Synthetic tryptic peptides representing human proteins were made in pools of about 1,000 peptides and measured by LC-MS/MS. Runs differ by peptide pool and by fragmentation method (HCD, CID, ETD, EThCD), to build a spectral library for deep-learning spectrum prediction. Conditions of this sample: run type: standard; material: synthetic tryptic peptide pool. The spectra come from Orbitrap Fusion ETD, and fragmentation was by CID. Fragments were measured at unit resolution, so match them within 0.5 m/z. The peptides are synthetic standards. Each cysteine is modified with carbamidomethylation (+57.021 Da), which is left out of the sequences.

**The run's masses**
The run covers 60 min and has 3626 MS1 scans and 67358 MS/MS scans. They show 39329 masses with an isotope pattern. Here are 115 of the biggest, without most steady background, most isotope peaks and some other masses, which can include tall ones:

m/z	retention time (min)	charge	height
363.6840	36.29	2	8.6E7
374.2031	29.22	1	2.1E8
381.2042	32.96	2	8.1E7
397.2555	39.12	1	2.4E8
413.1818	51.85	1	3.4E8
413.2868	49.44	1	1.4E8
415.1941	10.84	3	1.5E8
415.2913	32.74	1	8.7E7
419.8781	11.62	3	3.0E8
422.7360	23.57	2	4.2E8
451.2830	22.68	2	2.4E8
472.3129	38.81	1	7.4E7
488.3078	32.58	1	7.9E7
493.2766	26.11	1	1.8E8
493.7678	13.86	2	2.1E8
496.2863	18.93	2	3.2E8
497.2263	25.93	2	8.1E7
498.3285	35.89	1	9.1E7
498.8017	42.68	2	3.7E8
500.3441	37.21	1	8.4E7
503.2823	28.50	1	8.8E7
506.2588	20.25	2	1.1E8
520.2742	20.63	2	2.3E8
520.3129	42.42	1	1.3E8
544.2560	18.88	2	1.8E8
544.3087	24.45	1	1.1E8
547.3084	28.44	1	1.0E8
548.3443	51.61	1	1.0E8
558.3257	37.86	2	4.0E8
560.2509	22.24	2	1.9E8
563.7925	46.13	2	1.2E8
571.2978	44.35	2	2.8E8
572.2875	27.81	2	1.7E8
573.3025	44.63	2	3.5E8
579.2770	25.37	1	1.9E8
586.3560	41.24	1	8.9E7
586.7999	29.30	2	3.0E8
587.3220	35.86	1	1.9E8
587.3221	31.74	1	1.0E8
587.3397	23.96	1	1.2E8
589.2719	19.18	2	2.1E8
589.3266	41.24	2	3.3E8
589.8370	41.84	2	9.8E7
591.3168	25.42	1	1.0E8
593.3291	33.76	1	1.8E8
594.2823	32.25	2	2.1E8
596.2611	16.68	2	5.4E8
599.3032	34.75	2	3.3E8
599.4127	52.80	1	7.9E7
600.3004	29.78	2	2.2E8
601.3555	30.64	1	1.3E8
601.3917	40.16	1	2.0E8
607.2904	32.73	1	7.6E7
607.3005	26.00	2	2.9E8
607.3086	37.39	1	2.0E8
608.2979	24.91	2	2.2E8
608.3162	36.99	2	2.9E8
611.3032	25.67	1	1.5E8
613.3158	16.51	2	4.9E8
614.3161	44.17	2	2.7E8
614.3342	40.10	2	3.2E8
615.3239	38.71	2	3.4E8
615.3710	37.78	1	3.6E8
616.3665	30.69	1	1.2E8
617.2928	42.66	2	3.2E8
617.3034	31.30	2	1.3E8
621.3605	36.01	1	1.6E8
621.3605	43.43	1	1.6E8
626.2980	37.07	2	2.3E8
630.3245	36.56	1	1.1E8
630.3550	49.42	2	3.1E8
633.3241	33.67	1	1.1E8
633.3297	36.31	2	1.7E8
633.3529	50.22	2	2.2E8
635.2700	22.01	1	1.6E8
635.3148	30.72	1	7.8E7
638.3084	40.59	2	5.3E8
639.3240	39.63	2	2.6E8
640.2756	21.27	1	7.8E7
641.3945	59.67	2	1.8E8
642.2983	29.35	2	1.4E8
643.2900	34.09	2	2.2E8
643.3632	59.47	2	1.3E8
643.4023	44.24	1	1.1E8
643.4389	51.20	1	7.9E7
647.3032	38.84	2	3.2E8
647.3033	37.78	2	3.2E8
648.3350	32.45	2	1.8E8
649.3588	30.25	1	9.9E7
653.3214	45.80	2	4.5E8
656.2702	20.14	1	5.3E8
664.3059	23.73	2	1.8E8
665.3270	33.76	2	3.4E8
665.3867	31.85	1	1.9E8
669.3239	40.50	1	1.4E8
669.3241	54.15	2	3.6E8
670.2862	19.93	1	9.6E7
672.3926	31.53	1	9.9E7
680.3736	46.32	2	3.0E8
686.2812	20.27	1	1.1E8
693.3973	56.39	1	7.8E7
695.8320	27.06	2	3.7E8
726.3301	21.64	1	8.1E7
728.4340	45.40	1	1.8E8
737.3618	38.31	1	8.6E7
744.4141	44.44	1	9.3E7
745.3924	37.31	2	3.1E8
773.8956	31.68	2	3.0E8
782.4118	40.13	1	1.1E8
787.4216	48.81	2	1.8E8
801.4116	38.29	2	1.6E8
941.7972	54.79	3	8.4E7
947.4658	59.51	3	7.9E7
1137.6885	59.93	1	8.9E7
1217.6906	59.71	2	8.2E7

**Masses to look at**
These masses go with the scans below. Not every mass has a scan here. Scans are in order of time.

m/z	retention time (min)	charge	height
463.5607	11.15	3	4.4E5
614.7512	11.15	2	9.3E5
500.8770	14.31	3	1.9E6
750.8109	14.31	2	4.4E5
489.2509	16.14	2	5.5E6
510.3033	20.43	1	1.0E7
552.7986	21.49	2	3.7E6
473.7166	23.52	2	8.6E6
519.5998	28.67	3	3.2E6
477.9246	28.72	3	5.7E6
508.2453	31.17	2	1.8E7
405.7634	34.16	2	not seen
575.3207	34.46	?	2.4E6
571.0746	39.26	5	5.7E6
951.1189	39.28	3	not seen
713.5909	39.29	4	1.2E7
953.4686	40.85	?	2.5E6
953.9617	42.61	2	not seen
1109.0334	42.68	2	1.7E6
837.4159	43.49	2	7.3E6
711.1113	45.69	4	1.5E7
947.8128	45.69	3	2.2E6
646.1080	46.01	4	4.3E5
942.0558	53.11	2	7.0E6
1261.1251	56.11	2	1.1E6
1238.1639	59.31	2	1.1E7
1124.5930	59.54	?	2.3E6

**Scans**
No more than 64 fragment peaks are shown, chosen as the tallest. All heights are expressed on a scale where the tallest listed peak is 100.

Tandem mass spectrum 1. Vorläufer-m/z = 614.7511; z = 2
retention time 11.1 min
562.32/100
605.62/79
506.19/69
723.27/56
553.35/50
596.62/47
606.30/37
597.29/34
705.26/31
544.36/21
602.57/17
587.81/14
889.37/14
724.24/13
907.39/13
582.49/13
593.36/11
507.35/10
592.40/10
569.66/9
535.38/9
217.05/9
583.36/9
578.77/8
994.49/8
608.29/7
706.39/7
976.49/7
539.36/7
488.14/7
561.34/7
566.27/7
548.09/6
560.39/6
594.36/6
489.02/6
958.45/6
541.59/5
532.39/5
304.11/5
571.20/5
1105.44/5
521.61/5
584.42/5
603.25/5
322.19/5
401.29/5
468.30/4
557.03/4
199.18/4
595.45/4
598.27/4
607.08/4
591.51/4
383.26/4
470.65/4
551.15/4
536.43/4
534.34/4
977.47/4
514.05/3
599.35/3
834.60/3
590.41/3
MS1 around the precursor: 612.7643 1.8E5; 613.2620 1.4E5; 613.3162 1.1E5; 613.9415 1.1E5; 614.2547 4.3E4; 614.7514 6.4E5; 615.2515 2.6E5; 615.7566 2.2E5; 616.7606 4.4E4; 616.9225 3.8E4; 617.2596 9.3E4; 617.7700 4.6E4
Call: EEHPTEPSSES (confidence 99%)
Peak identities: y2-H2O 217.05; y3-H2O 304.11; y3 322.19; y5-H2O 488.14; y5 506.19; y5 iso1 507.35; b10 2+ 562.32; a5 566.27; parent-H2O 2+ 605.62; b6-H2O 705.26; b6-H2O iso1 706.39; b6 723.27; b6 iso1 724.24; b8-H2O 889.37; b8 907.39; b9-H2O 976.49; b9-H2O iso1 977.47; b9 994.49; b10-H2O 1105.44

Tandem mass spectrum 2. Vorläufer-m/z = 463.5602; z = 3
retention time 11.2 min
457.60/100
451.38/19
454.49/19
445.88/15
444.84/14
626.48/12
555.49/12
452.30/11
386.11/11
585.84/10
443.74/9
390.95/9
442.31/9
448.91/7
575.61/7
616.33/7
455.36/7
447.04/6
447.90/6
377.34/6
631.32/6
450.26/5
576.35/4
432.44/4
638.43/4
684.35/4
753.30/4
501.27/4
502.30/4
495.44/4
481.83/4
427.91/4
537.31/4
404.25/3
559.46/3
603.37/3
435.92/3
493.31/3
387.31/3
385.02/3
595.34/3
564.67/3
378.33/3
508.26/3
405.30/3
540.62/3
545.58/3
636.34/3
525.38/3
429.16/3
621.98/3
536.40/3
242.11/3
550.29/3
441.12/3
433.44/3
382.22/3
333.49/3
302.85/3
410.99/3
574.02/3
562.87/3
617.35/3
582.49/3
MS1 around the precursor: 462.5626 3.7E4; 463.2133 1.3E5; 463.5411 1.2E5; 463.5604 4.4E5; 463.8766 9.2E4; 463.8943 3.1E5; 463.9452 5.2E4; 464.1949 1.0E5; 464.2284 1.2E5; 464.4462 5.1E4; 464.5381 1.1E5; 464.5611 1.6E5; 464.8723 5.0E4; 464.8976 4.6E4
Call: HTLGVQHDDNPR (confidence 99%)
Peak identities: y3 386.11; b8 2+ 444.84; parent-H2O 3+ 457.60; y4 501.27; b5 508.26; y5 616.33; y5 iso1 617.35; y11 2+ 626.48; b6 636.34; y6 753.30

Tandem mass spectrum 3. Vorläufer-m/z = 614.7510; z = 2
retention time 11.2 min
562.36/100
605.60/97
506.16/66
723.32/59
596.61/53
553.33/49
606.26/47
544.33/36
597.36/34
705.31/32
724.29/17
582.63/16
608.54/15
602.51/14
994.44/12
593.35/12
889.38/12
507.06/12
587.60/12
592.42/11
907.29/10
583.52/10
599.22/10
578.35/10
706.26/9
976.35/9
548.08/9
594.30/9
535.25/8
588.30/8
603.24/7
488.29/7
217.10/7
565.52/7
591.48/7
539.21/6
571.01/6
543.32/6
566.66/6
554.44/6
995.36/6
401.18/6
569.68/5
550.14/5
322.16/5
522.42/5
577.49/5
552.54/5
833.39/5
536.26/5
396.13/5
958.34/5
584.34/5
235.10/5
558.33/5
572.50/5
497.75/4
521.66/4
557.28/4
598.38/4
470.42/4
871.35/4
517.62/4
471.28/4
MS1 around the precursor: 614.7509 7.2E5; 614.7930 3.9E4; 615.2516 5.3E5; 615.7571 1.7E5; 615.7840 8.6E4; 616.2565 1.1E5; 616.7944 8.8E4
Same precursor as scan 1 and at about the same time. The peaks in common include scan 1's b6, b8, b9, b10 2+, y3 and y5.
Call: EEHPTEPSSES (confidence 99%)
Peak identities: y2-H2O 217.10; y2 235.10; y3 322.16; b3 396.13; y5-H2O 488.29; y5 506.16; y5 iso1 507.06; b10 2+ 562.36; parent-H2O 2+ 605.60; b6-H2O 705.31; b6-H2O iso1 706.26; b6 723.32; b6 iso1 724.29; y8 833.39; b8-H2O 889.38; b8 907.29; b9-H2O 976.35; b9 994.44; b9 iso1 995.36

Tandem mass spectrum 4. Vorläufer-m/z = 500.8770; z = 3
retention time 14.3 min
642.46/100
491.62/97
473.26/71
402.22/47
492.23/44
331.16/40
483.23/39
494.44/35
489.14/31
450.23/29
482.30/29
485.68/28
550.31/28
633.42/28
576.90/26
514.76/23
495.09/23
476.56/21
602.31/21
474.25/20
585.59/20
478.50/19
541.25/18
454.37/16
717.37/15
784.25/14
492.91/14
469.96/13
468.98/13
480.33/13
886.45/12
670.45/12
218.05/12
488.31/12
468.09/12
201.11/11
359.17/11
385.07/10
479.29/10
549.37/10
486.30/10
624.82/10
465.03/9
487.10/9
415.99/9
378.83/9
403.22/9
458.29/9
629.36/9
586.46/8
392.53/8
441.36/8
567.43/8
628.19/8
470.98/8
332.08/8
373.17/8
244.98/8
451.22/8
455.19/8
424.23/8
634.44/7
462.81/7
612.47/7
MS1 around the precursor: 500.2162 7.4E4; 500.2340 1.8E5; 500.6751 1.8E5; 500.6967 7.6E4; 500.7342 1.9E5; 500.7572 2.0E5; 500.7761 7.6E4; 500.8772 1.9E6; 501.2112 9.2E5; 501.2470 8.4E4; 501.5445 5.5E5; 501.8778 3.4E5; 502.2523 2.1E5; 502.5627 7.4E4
Call: GCWHGGEDEAAPSK (confidence 99%)
Peak identities: b2 218.05; y3 331.16; y7 2+ 359.17; y4 402.22; y4 iso1 403.22; b8 2+ 450.23; y5 473.26; y5 iso1 474.25; parent-H2O 3+ 495.09; b9 2+ 514.76; b4 or b10-H2O 2+ 541.25; y11 2+ 549.37; b10 2+ 550.31; b11-H2O 2+ 576.90; y6 602.31; y12 2+ 642.46; y7 717.37; b7 784.25

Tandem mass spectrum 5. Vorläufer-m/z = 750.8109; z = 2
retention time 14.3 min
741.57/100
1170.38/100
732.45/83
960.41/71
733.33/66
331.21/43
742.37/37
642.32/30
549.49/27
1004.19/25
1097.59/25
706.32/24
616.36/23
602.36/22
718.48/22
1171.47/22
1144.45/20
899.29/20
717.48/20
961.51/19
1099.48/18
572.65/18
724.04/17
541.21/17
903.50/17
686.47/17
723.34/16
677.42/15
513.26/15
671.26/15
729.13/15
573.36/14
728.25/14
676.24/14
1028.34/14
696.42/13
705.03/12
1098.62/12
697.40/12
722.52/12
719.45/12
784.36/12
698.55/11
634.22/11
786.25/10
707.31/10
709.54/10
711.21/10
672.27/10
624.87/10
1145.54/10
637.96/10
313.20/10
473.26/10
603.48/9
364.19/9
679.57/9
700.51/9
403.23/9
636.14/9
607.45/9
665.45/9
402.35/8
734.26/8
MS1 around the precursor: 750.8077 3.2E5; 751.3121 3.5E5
The same neutral mass as scan 4, in a different charge state and at about the same time. Shared peaks include scan 4's b7, y3, y4, y5, y6, y7, y11 2+ and y12 2+.
Call: GCWHGGEDEAAPSK (confidence 99%)
Peak identities: y3-H2O 313.20; y3 331.21; y4 402.35; y5 473.26; a4 513.26; b4 541.21; y11 2+ 549.49; y6 602.36; y6 iso1 603.48; y12 2+ 642.32; y7 717.48; y13 2+ 722.52; parent-H2O 2+ 741.57; b7 784.36; b8 899.29; y9 903.50; y10 960.41; y10 iso1 961.51; b9 1028.34; y11 1097.59; y11 iso1 1098.62; b10 1099.48; b11 1170.38; b11 iso1 1171.47

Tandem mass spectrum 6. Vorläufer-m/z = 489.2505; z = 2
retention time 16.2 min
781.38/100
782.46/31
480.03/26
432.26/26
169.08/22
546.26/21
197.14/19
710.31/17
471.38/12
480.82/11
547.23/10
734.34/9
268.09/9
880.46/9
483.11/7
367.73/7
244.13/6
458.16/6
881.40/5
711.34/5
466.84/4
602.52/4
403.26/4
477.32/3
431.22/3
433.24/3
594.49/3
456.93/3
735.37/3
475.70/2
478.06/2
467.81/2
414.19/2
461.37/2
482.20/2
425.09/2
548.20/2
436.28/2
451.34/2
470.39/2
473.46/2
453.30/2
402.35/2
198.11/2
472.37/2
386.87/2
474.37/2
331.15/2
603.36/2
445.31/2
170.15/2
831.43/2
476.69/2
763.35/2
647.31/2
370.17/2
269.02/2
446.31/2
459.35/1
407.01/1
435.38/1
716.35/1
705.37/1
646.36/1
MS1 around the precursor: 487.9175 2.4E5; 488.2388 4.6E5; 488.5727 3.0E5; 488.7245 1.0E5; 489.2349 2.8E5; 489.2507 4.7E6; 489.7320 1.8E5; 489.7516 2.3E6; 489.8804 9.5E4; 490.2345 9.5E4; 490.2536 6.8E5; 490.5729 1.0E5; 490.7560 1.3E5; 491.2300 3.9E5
Call: PVAYDTSPK (confidence 99%)
Peak identities: a2 169.08; b2 197.14; y2 244.13; b3 268.09; a4 403.26; b4 431.22; y4 432.26; y4 iso1 433.24; parent-H2O 2+ 480.03; b5 546.26; y5 547.23; y5 iso1 548.20; b6 647.31; y6 710.31; y6 iso1 711.34; b7 734.34; b7 iso1 735.37; y7 781.38; y7 iso1 782.46; b8 831.43; y8 880.46; y8 iso1 881.40

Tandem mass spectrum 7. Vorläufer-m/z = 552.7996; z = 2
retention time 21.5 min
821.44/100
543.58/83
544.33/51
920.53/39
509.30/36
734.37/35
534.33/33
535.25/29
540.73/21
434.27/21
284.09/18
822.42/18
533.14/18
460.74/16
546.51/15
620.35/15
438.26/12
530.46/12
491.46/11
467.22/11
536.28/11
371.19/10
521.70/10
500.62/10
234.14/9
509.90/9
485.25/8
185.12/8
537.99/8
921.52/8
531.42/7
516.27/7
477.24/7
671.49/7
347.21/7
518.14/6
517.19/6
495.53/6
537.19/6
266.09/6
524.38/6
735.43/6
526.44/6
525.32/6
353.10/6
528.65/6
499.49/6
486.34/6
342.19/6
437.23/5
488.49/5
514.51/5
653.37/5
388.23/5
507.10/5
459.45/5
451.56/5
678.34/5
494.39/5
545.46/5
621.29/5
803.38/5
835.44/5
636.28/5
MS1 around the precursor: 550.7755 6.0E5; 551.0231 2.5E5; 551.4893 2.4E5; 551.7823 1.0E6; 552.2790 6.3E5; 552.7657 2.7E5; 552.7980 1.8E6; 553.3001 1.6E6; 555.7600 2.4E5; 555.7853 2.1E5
Call: SPVSNSVSLSK (confidence 99%)
Peak identities: b2 185.12; y2 234.14; b3-H2O 266.09; b3 284.09; y3 347.21; b4-H2O 353.10; b4 371.19; y4 434.27; y9 2+ 460.74; b5-H2O 467.22; b5 485.25; y10 2+ 509.30; y5-NH3 516.27; parent-H2O 2+ 543.58; y6 620.35; y6 iso1 621.29; b7-H2O 653.37; y7 734.37; y7 iso1 735.43; y8-H2O 803.38; y8 821.44; y8 iso1 822.42; y9 920.53; y9 iso1 921.52

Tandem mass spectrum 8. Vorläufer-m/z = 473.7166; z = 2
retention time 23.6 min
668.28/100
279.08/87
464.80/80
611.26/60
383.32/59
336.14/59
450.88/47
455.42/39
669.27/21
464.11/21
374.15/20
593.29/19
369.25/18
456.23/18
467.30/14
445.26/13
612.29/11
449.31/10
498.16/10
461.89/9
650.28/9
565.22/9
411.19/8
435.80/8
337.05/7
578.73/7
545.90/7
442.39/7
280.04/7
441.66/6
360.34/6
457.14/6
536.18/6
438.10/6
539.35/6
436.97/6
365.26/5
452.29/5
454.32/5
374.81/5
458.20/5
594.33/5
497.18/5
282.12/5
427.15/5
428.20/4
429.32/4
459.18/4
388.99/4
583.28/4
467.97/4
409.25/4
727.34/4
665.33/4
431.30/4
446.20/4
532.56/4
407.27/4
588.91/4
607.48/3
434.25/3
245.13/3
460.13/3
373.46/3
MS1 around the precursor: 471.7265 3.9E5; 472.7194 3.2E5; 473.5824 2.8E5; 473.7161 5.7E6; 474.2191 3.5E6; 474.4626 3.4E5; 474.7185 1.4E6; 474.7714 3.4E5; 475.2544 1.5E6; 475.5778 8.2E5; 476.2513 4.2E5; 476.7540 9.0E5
Call: GSHESLGPY (confidence 99%)
Peak identities: y2 279.08; b3 282.12; y3 336.14; b8 2+ 383.32; b4 411.19; y8 2+ 445.26; y4 449.31; parent-H2O 2+ 464.80; b5 498.16; y5 536.18; b6-H2O 593.29; b6-H2O iso1 594.33; b6 611.26; b6 iso1 612.29; b7-H2O 650.28; y6 665.33; b7 668.28; b7 iso1 669.27

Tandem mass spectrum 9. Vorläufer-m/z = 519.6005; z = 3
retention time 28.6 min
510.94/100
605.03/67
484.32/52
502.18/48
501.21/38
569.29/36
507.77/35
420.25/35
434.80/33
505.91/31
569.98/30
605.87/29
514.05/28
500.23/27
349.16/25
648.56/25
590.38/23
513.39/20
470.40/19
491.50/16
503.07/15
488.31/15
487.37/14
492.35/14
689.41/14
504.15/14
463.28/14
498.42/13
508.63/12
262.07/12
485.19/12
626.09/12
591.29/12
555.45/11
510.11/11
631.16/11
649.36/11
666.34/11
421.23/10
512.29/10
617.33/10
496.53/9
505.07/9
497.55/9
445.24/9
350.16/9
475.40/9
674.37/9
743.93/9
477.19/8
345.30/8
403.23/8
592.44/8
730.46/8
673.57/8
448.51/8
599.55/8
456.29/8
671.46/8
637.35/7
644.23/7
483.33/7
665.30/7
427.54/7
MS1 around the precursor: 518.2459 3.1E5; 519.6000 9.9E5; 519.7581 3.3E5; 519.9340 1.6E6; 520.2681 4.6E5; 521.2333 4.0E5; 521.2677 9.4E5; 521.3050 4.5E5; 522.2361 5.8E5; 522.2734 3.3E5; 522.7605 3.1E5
Call: GDHVAGM(ox)LAVAVASSR (confidence 90%)
Peak identities: y2 262.07; y3 349.16; y4 420.25; y4 iso1 421.23; b9 2+ 434.80; b10 2+ 484.32; y10 2+ 510.94; b12 2+ 569.29; y6 590.38; y6 iso1 591.29; b13 2+ 605.03; b14 2+ 648.56; y7-H2O 671.46; y7 689.41

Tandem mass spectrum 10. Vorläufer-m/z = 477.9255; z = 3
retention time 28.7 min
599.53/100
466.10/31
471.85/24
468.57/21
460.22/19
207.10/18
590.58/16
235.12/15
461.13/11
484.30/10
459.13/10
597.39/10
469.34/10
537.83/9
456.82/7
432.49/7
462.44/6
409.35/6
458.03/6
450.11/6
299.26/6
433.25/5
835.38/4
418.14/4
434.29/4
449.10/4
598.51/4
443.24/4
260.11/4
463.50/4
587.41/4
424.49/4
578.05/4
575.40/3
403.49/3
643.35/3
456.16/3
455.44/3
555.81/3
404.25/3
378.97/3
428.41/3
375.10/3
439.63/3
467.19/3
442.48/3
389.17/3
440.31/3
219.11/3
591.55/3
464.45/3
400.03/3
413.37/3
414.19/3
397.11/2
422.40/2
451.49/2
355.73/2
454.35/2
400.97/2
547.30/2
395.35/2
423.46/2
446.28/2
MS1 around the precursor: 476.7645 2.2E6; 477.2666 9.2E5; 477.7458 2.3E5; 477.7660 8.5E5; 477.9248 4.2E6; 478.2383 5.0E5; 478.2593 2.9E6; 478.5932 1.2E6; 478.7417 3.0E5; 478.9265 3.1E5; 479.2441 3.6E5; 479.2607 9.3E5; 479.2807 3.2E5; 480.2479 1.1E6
Call: SFSQKGSLISHQL (confidence 99%)
Peak identities: a2 207.10; b2 235.12; y2 260.11; y6 2+ 355.73; parent-H2O 3+ 471.85; y4 484.30; y10 2+ 555.81; y11-H2O 2+ 590.58; y5 597.39; y5 iso1 598.51; y11 2+ 599.53; b8 835.38

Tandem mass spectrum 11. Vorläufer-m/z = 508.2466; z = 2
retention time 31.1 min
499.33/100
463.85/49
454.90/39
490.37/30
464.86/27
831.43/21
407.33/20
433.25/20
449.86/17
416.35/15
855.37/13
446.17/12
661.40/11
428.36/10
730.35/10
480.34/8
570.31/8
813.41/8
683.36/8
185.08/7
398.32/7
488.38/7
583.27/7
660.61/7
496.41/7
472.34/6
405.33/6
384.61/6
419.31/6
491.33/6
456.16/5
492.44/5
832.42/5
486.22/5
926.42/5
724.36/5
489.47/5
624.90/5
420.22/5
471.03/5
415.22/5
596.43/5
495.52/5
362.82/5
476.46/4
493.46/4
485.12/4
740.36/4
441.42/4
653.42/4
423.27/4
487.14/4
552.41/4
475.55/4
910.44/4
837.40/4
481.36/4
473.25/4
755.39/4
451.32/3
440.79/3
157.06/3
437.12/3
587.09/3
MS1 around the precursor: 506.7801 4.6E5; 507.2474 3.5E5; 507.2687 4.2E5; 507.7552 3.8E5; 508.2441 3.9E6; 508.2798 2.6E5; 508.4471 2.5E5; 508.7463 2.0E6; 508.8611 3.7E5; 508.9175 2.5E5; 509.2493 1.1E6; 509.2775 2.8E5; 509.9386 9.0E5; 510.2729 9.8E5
Call: SPTFHLGDAA (confidence 99%)
Peak identities: a2 157.06; b2 185.08; y8-H2O 2+ 407.33; b4-H2O 415.22; y8 2+ 416.35; b8 2+ or y5-H2O 428.36; b4 433.25; y5 446.17; b9-H2O 2+ 454.90; b9 2+ 463.85; parent-H2O 2+ 499.33; b5 570.31; y6 583.27; b6 683.36; y7 730.35; b7 740.36; y8-H2O 813.41; y8 831.43; y8 iso1 832.42; b8-H2O 837.40; b8 855.37; y9-H2O 910.44; b9 926.42

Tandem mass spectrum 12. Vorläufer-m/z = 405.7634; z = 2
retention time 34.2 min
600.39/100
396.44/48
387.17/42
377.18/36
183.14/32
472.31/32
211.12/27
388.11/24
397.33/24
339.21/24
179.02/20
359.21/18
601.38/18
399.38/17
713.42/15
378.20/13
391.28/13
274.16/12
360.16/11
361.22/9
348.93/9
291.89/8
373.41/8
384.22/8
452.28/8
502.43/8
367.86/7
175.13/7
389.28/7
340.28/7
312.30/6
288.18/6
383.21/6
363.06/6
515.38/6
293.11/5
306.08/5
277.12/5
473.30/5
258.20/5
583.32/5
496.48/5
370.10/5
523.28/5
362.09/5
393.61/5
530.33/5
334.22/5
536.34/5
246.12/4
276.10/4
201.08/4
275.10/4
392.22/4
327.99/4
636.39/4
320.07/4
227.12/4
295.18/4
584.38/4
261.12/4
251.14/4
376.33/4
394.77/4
Call: PLQLALR (confidence 99%)
Peak identities: y1 175.13; a2 183.14; b2 211.12; y2 288.18; b3 339.21; y3 359.21; parent-H2O 2+ 396.44; b4 452.28; y4 472.31; y4 iso1 473.30; b5 523.28; y5-NH3 583.32; y5 600.39; y5 iso1 601.38; b6 636.39; y6 713.42

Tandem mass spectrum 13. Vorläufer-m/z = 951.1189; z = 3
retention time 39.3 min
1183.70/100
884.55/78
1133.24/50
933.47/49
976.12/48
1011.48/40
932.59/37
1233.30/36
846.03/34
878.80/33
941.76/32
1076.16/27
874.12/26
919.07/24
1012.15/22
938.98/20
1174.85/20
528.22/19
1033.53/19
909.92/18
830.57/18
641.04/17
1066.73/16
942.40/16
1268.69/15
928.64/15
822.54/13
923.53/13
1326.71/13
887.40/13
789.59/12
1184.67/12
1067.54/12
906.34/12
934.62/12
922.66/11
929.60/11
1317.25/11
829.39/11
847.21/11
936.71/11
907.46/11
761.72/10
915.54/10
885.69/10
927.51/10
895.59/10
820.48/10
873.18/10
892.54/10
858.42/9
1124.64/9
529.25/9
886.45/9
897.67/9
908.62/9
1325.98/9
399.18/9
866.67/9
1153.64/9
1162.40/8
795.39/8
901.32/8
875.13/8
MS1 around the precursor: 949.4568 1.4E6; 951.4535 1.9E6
Call: AEWVTNEAGFSHSHQHGFGLLNAWR (confidence 99%)
Peak identities: y4-H2O 528.22; y13 2+ 761.72; y21 3+ 789.59; y7 829.39; y14 2+ 830.57; y15 2+ 874.12; y23 3+ 884.55; b8 901.32; b16 2+ 909.92; y17 2+ 976.12; y18 2+ 1011.48; y9 1033.53; y19 2+ 1076.16; y20 2+ 1133.24; b21 2+ or y10-NH3 1153.64; y21 2+ 1183.70; y22 2+ 1233.30; y23 2+ 1325.98

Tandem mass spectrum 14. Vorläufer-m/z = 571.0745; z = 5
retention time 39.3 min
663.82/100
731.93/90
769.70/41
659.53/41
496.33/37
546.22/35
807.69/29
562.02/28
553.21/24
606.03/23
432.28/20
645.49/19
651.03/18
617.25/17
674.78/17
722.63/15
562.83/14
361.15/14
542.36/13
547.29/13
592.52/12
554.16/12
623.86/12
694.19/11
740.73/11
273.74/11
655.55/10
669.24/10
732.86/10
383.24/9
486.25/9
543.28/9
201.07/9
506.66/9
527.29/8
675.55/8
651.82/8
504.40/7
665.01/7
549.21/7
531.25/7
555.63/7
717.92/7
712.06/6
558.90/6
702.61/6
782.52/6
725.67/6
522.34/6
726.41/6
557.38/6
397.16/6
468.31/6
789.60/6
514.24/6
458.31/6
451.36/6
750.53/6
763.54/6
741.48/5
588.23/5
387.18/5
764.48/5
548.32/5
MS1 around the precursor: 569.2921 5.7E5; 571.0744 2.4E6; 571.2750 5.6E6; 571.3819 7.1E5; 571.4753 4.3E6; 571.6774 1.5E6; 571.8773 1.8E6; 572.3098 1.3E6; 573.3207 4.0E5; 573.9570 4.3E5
Call: AEWVTNEAGFSHSHQHGFGLLNAWR (confidence 99%)
Peak identities: b2 201.07; y4 2+ 273.74; y2 361.15; b3 387.18; y3 432.28; b4-H2O 468.31; b4 486.25; y4 546.22; y4 iso1 547.29; y5 659.53; b19 3+ 694.19; b20 3+ 731.93; b21 3+ 769.70; b22 3+ 807.69

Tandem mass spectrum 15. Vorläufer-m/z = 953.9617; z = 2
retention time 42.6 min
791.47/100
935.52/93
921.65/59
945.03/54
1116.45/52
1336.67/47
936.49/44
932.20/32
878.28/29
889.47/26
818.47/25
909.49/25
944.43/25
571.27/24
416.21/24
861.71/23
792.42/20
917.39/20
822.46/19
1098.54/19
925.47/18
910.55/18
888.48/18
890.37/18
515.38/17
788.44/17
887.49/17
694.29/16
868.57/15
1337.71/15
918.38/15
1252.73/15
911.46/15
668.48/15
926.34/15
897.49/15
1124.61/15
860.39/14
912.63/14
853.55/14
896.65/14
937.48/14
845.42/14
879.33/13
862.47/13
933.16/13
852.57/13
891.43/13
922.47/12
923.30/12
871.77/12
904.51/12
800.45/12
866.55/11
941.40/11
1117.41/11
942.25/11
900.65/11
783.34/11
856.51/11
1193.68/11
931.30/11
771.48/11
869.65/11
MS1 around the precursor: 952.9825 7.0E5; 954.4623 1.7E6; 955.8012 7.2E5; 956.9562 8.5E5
Call: SPSPSDPDYGLPPLAGHSL (confidence 99%)
Peak identities: b6 571.27; b7 668.48; y7 694.29; b8 783.34; y8 791.47; y8 iso1 792.42; y16 2+ 818.47; y9 904.51; parent-H2O 2+ 945.03; b11-H2O 1098.54; b11 1116.45; b11 iso1 1117.41; y11 1124.61; y13 1336.67; y13 iso1 1337.71

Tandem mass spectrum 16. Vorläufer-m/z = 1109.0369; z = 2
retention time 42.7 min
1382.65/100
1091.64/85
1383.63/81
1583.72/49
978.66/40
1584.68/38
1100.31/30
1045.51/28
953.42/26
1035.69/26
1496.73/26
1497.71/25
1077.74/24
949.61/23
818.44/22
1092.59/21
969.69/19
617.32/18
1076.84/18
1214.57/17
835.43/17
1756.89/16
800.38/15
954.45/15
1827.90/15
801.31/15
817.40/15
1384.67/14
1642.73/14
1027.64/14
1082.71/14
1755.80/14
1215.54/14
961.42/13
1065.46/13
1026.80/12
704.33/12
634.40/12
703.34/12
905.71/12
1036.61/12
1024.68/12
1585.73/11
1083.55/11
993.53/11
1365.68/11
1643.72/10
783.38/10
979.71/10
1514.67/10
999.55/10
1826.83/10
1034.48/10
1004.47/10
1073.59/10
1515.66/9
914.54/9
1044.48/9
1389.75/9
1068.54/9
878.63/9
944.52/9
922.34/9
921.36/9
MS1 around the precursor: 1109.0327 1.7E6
Call: GYVSNISNPANFHIQLAENE (confidence 99%)
Peak identities: b6-NH3 617.32; b6 634.40; y6 or b7-H2O 703.34; b7-NH3 704.33; b8-H2O 817.40; b8-NH3 818.44; b8 835.43; y17 2+ 949.61; y8 953.42; y8 iso1 954.45; b18 2+ 978.66; parent-H2O 2+ 1100.31; y10 1214.57; y10 iso1 1215.54; y12 1382.65; y12 iso1 1383.63; y13 1496.73; b14 1514.67; b14 iso1 1515.66; y14 1583.72; y14 iso1 1584.68; b15 1642.73; b15 iso1 1643.72; b16 1755.80; b16 iso1 1756.89; b17 1826.83

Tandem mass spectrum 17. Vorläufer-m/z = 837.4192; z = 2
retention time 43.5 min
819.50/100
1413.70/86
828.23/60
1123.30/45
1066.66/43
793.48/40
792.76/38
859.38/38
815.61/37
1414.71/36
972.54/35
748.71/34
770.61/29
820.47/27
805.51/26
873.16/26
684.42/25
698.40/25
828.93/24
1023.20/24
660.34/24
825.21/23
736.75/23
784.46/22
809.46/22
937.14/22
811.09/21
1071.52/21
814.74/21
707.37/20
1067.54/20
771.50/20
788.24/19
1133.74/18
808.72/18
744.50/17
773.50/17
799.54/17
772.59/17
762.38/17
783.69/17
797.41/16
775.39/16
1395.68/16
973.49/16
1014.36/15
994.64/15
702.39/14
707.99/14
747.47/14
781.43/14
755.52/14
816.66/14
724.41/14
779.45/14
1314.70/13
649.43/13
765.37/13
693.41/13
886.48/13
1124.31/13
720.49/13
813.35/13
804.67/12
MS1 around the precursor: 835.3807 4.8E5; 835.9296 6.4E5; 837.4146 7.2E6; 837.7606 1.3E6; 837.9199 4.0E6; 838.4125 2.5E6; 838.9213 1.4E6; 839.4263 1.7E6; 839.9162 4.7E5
Call: ELSSWVLAQHYVGNA (confidence 99%)
Peak identities: y6 660.34; b6-H2O 684.42; b6 702.39; b7-H2O 797.41; parent-H2O 2+ 828.23; y8 859.38; b8 886.48; y9 972.54; y9 iso1 973.49; y10 1071.52; b11 1314.70; b12-H2O 1395.68; b12 1413.70; b12 iso1 1414.71

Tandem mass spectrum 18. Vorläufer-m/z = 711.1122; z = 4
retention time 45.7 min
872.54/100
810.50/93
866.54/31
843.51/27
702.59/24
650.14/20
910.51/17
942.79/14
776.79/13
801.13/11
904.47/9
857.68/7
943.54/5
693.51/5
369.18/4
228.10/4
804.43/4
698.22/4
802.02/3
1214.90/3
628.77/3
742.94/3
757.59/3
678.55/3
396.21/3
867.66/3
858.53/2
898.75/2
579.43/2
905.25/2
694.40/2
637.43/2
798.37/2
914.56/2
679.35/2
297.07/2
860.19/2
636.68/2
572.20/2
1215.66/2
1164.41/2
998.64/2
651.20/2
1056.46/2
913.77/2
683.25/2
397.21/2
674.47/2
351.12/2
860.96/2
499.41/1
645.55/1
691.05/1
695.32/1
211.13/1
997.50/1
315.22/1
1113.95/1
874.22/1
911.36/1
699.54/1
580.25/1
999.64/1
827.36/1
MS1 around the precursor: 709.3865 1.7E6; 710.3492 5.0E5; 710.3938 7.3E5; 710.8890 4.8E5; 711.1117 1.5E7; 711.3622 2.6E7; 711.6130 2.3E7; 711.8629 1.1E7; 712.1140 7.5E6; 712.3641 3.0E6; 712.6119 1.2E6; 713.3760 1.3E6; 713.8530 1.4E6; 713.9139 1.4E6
Call: INSVTTDNIGLLSQLDHPHFFM(ox)TPK (confidence 99%)
Peak identities: b2 228.10; b3-H2O 297.07; b4-H2O 396.21; y9 2+ 579.43; y16 3+ 628.77; y11 2+ 693.51; y19 3+ 742.94; y12 2+ 757.59; y20 3+ or b15-H2O 2+ 776.79; y13 2+ 801.13; y21 3+ 810.50; y14 2+ 857.68; y23 3+ 872.54; y24-H2O 3+ or y24-NH3 3+ 904.47; y24 3+ 910.51; y16 2+ 942.79; y21 2+ 1214.90

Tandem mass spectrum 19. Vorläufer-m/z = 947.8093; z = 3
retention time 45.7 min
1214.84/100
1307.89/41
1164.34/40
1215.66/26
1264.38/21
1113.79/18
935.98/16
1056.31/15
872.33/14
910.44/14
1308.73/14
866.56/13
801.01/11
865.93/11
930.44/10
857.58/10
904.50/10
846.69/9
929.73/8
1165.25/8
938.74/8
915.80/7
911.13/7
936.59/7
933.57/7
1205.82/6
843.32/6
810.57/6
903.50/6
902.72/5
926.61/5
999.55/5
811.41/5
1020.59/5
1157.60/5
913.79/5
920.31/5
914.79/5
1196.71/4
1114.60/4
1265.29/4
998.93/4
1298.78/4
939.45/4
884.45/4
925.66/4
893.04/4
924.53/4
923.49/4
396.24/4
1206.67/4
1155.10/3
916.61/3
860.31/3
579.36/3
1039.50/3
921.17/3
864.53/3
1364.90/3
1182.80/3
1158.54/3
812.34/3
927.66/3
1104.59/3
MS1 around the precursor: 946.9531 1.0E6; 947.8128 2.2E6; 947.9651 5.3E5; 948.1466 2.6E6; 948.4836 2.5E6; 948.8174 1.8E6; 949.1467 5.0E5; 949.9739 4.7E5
The same neutral mass as scan 18, in a different charge state and at about the same time. Shared peaks include that scan's y13 2+, y14 2+, y21 2+, y23 3+ and y24 3+.
Call: INSVTTDNIGLLSQLDHPHFFM(ox)TPK (confidence 99%)
Peak identities: b4-H2O 396.24; y13 2+ 801.01; y14 2+ 857.58; y23 3+ 872.33; y24 3+ 910.44; y7 923.49; a9 930.44; y17 2+ 998.93; y8 1020.59; y18 2+ 1056.31; y19 2+ 1113.79; y9 1157.60; y9 iso1 1158.54; y20 2+ 1164.34; y21 2+ 1214.84; y22 2+ 1264.38; y23 2+ 1307.89; y24 2+ 1364.90

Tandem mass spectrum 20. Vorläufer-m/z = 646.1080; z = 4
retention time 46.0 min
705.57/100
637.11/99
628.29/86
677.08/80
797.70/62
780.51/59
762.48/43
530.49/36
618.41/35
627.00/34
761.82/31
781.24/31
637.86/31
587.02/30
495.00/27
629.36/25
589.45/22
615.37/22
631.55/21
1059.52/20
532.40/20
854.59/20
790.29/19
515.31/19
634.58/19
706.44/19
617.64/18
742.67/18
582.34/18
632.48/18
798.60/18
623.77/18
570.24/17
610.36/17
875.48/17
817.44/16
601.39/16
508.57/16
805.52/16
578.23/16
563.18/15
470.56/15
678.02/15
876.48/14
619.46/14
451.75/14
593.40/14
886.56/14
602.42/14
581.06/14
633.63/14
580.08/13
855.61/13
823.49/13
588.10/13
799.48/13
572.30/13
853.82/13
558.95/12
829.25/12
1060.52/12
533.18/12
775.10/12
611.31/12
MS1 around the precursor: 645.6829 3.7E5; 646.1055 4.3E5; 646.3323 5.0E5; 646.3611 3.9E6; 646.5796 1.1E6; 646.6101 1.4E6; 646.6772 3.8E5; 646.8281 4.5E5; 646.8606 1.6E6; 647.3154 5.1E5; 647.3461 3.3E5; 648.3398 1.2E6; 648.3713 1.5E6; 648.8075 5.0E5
Call: LENYQNLLALGPPLHKPDVISHL (confidence 99%)
Peak identities: b11 2+ 615.37; y11 2+ 628.29; y12 2+ 677.08; y13 2+ 705.57; y14 2+ 761.82; y7 780.51; y15 2+ 797.70; b7 875.48; b9 1059.52; b9 iso1 1060.52

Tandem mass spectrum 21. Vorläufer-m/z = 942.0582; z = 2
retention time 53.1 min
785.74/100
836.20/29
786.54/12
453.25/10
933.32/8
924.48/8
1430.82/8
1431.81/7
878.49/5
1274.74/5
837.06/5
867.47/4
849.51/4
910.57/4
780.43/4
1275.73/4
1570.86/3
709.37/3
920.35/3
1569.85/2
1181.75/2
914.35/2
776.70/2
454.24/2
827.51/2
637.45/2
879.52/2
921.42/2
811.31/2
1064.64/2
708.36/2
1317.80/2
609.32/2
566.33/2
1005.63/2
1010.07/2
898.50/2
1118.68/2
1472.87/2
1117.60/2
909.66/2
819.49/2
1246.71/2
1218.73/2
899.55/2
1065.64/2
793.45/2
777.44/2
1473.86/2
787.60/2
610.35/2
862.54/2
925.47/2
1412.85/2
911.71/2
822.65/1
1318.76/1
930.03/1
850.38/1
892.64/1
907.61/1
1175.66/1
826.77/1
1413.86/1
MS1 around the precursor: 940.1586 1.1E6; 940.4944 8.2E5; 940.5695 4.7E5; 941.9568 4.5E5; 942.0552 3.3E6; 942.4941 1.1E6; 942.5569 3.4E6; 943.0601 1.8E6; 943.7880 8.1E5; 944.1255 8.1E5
Call: VITPPTPISVGLAAIPVTH (confidence 99%)
Peak identities: y4 453.25; y4 iso1 454.24; y5 566.33; b6 609.32; y6 637.45; y7 708.36; y16 2+ 785.74; y17 2+ 836.20; parent-H2O 2+ 933.32; b10 1005.63; y11 1064.64; y11 iso1 1065.64; b12 1175.66; b13 1246.71; y13 1274.74; y13 iso1 1275.73; b14 1317.80; b14 iso1 1318.76; b15 1430.82; b15 iso1 1431.81; y16 1569.85

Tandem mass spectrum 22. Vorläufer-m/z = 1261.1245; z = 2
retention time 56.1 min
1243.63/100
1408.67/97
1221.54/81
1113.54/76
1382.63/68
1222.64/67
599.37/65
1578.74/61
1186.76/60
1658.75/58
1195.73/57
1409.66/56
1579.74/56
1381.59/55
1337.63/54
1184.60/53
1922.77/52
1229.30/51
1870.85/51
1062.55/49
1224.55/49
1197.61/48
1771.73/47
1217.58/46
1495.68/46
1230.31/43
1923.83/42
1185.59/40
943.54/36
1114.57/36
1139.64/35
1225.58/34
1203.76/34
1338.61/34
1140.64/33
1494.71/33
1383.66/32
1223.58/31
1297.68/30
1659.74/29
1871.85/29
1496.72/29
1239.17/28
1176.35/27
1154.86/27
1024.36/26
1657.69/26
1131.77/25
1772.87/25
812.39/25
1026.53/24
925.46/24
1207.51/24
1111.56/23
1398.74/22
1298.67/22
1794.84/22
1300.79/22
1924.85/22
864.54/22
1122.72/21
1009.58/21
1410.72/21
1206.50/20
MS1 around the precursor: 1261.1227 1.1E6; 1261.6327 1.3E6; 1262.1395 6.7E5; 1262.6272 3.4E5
Call: DPGNHSSVTESILAGLSEQPELQL (confidence 99%)
Peak identities: y5 599.37; y8-H2O 925.46; y8 943.54; b10 1024.36; b11 1111.56; y10 1113.54; y10 iso1 1114.57; b22-H2O 2+ 1122.72; b22 2+ 1131.77; y11 1184.60; y11 iso1 1185.59; b23 2+ 1195.73; y23 2+ 1203.76; b12-H2O 1206.50; b12-NH3 1207.51; b12 1224.55; b12 iso1 1225.58; y12 1297.68; y12 iso1 1298.67; b13 1337.63; b13 iso1 1338.61; b14 1408.67; b14 iso1 1409.66; b16 1578.74; b16 iso1 1579.74; b18 1794.84; b19 1922.77; b19 iso1 1923.83

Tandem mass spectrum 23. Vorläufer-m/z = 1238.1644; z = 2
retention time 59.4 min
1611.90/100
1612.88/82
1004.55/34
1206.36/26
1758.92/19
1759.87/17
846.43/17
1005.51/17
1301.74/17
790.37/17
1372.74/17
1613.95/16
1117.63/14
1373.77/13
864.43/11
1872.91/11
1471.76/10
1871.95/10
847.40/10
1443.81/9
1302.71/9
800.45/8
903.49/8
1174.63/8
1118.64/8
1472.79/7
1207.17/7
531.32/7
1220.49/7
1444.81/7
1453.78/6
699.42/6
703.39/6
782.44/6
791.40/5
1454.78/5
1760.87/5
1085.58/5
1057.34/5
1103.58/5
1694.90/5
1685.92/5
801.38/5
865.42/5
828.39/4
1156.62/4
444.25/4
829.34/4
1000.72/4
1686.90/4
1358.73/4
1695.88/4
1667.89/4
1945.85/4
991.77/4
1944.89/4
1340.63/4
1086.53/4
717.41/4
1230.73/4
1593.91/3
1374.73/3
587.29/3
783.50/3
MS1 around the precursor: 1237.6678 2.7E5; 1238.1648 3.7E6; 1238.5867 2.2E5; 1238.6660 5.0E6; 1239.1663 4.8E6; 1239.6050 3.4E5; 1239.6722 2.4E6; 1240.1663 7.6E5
Call: GTGFLQLM(ox)PAAAALITLSGDSPLSK (confidence 99%)
Peak identities: y4 444.25; y5 531.32; b6-NH3 587.29; b7-H2O 699.42; y7 703.39; b7 717.41; y8 790.37; y8 iso1 791.40; b8-H2O 846.43; b8 864.43; b8 iso1 865.42; y9 903.49; y20 2+ 1000.72; y10 1004.55; y10 iso1 1005.51; y21 2+ 1057.34; b11-H2O 1085.58; b11 1103.58; y11 1117.63; y11 iso1 1118.64; b12-H2O 1156.62; b12 1174.63; y12 1230.73; y13 1301.74; y13 iso1 1302.71; b14-H2O 1340.63; b14 1358.73; y14 1372.74; y14 iso1 1373.77; y15 1443.81; y15 iso1 1444.81; b15-H2O 1453.78; b15 1471.76; b15 iso1 1472.79; y17-H2O 1593.91; y17 1611.90; y17 iso1 1612.88; b17-H2O 1667.89; b17 1685.92; b17 iso1 1686.90; y18 1758.92; y18 iso1 1759.87; y19 1871.95; y19 iso1 1872.91; b20 1944.89; b20 iso1 1945.85

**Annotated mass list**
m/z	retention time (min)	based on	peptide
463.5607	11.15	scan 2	HTLGVQHDDNPR
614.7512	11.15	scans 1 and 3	EEHPTEPSSES
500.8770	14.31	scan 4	GCWHGGEDEAAPSK
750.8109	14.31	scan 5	GCWHGGEDEAAPSK
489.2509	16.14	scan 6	PVAYDTSPK
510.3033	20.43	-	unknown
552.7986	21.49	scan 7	SPVSNSVSLSK
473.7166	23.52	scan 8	GSHESLGPY
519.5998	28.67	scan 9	GDHVAGM(ox)LAVAVASSR
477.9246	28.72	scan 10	SFSQKGSLISHQL
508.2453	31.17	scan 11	SPTFHLGDAA
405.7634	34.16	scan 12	PLQLALR
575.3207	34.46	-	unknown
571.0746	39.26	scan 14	AEWVTNEAGFSHSHQHGFGLLNAWR
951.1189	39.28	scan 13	AEWVTNEAGFSHSHQHGFGLLNAWR
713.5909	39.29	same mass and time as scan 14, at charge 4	AEWVTNEAGFSHSHQHGFGLLNAWR
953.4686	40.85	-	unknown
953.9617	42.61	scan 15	SPSPSDPDYGLPPLAGHSL
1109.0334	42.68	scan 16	GYVSNISNPANFHIQLAENE
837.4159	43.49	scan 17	ELSSWVLAQHYVGNA
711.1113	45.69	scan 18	INSVTTDNIGLLSQLDHPHFFM(ox)TPK
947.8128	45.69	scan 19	INSVTTDNIGLLSQLDHPHFFM(ox)TPK
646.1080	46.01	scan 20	LENYQNLLALGPPLHKPDVISHL
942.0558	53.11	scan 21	VITPPTPISVGLAAIPVTH
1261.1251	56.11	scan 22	DPGNHSSVTESILAGLSEQPELQL
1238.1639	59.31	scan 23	GTGFLQLM(ox)PAAAALITLSGDSPLSK
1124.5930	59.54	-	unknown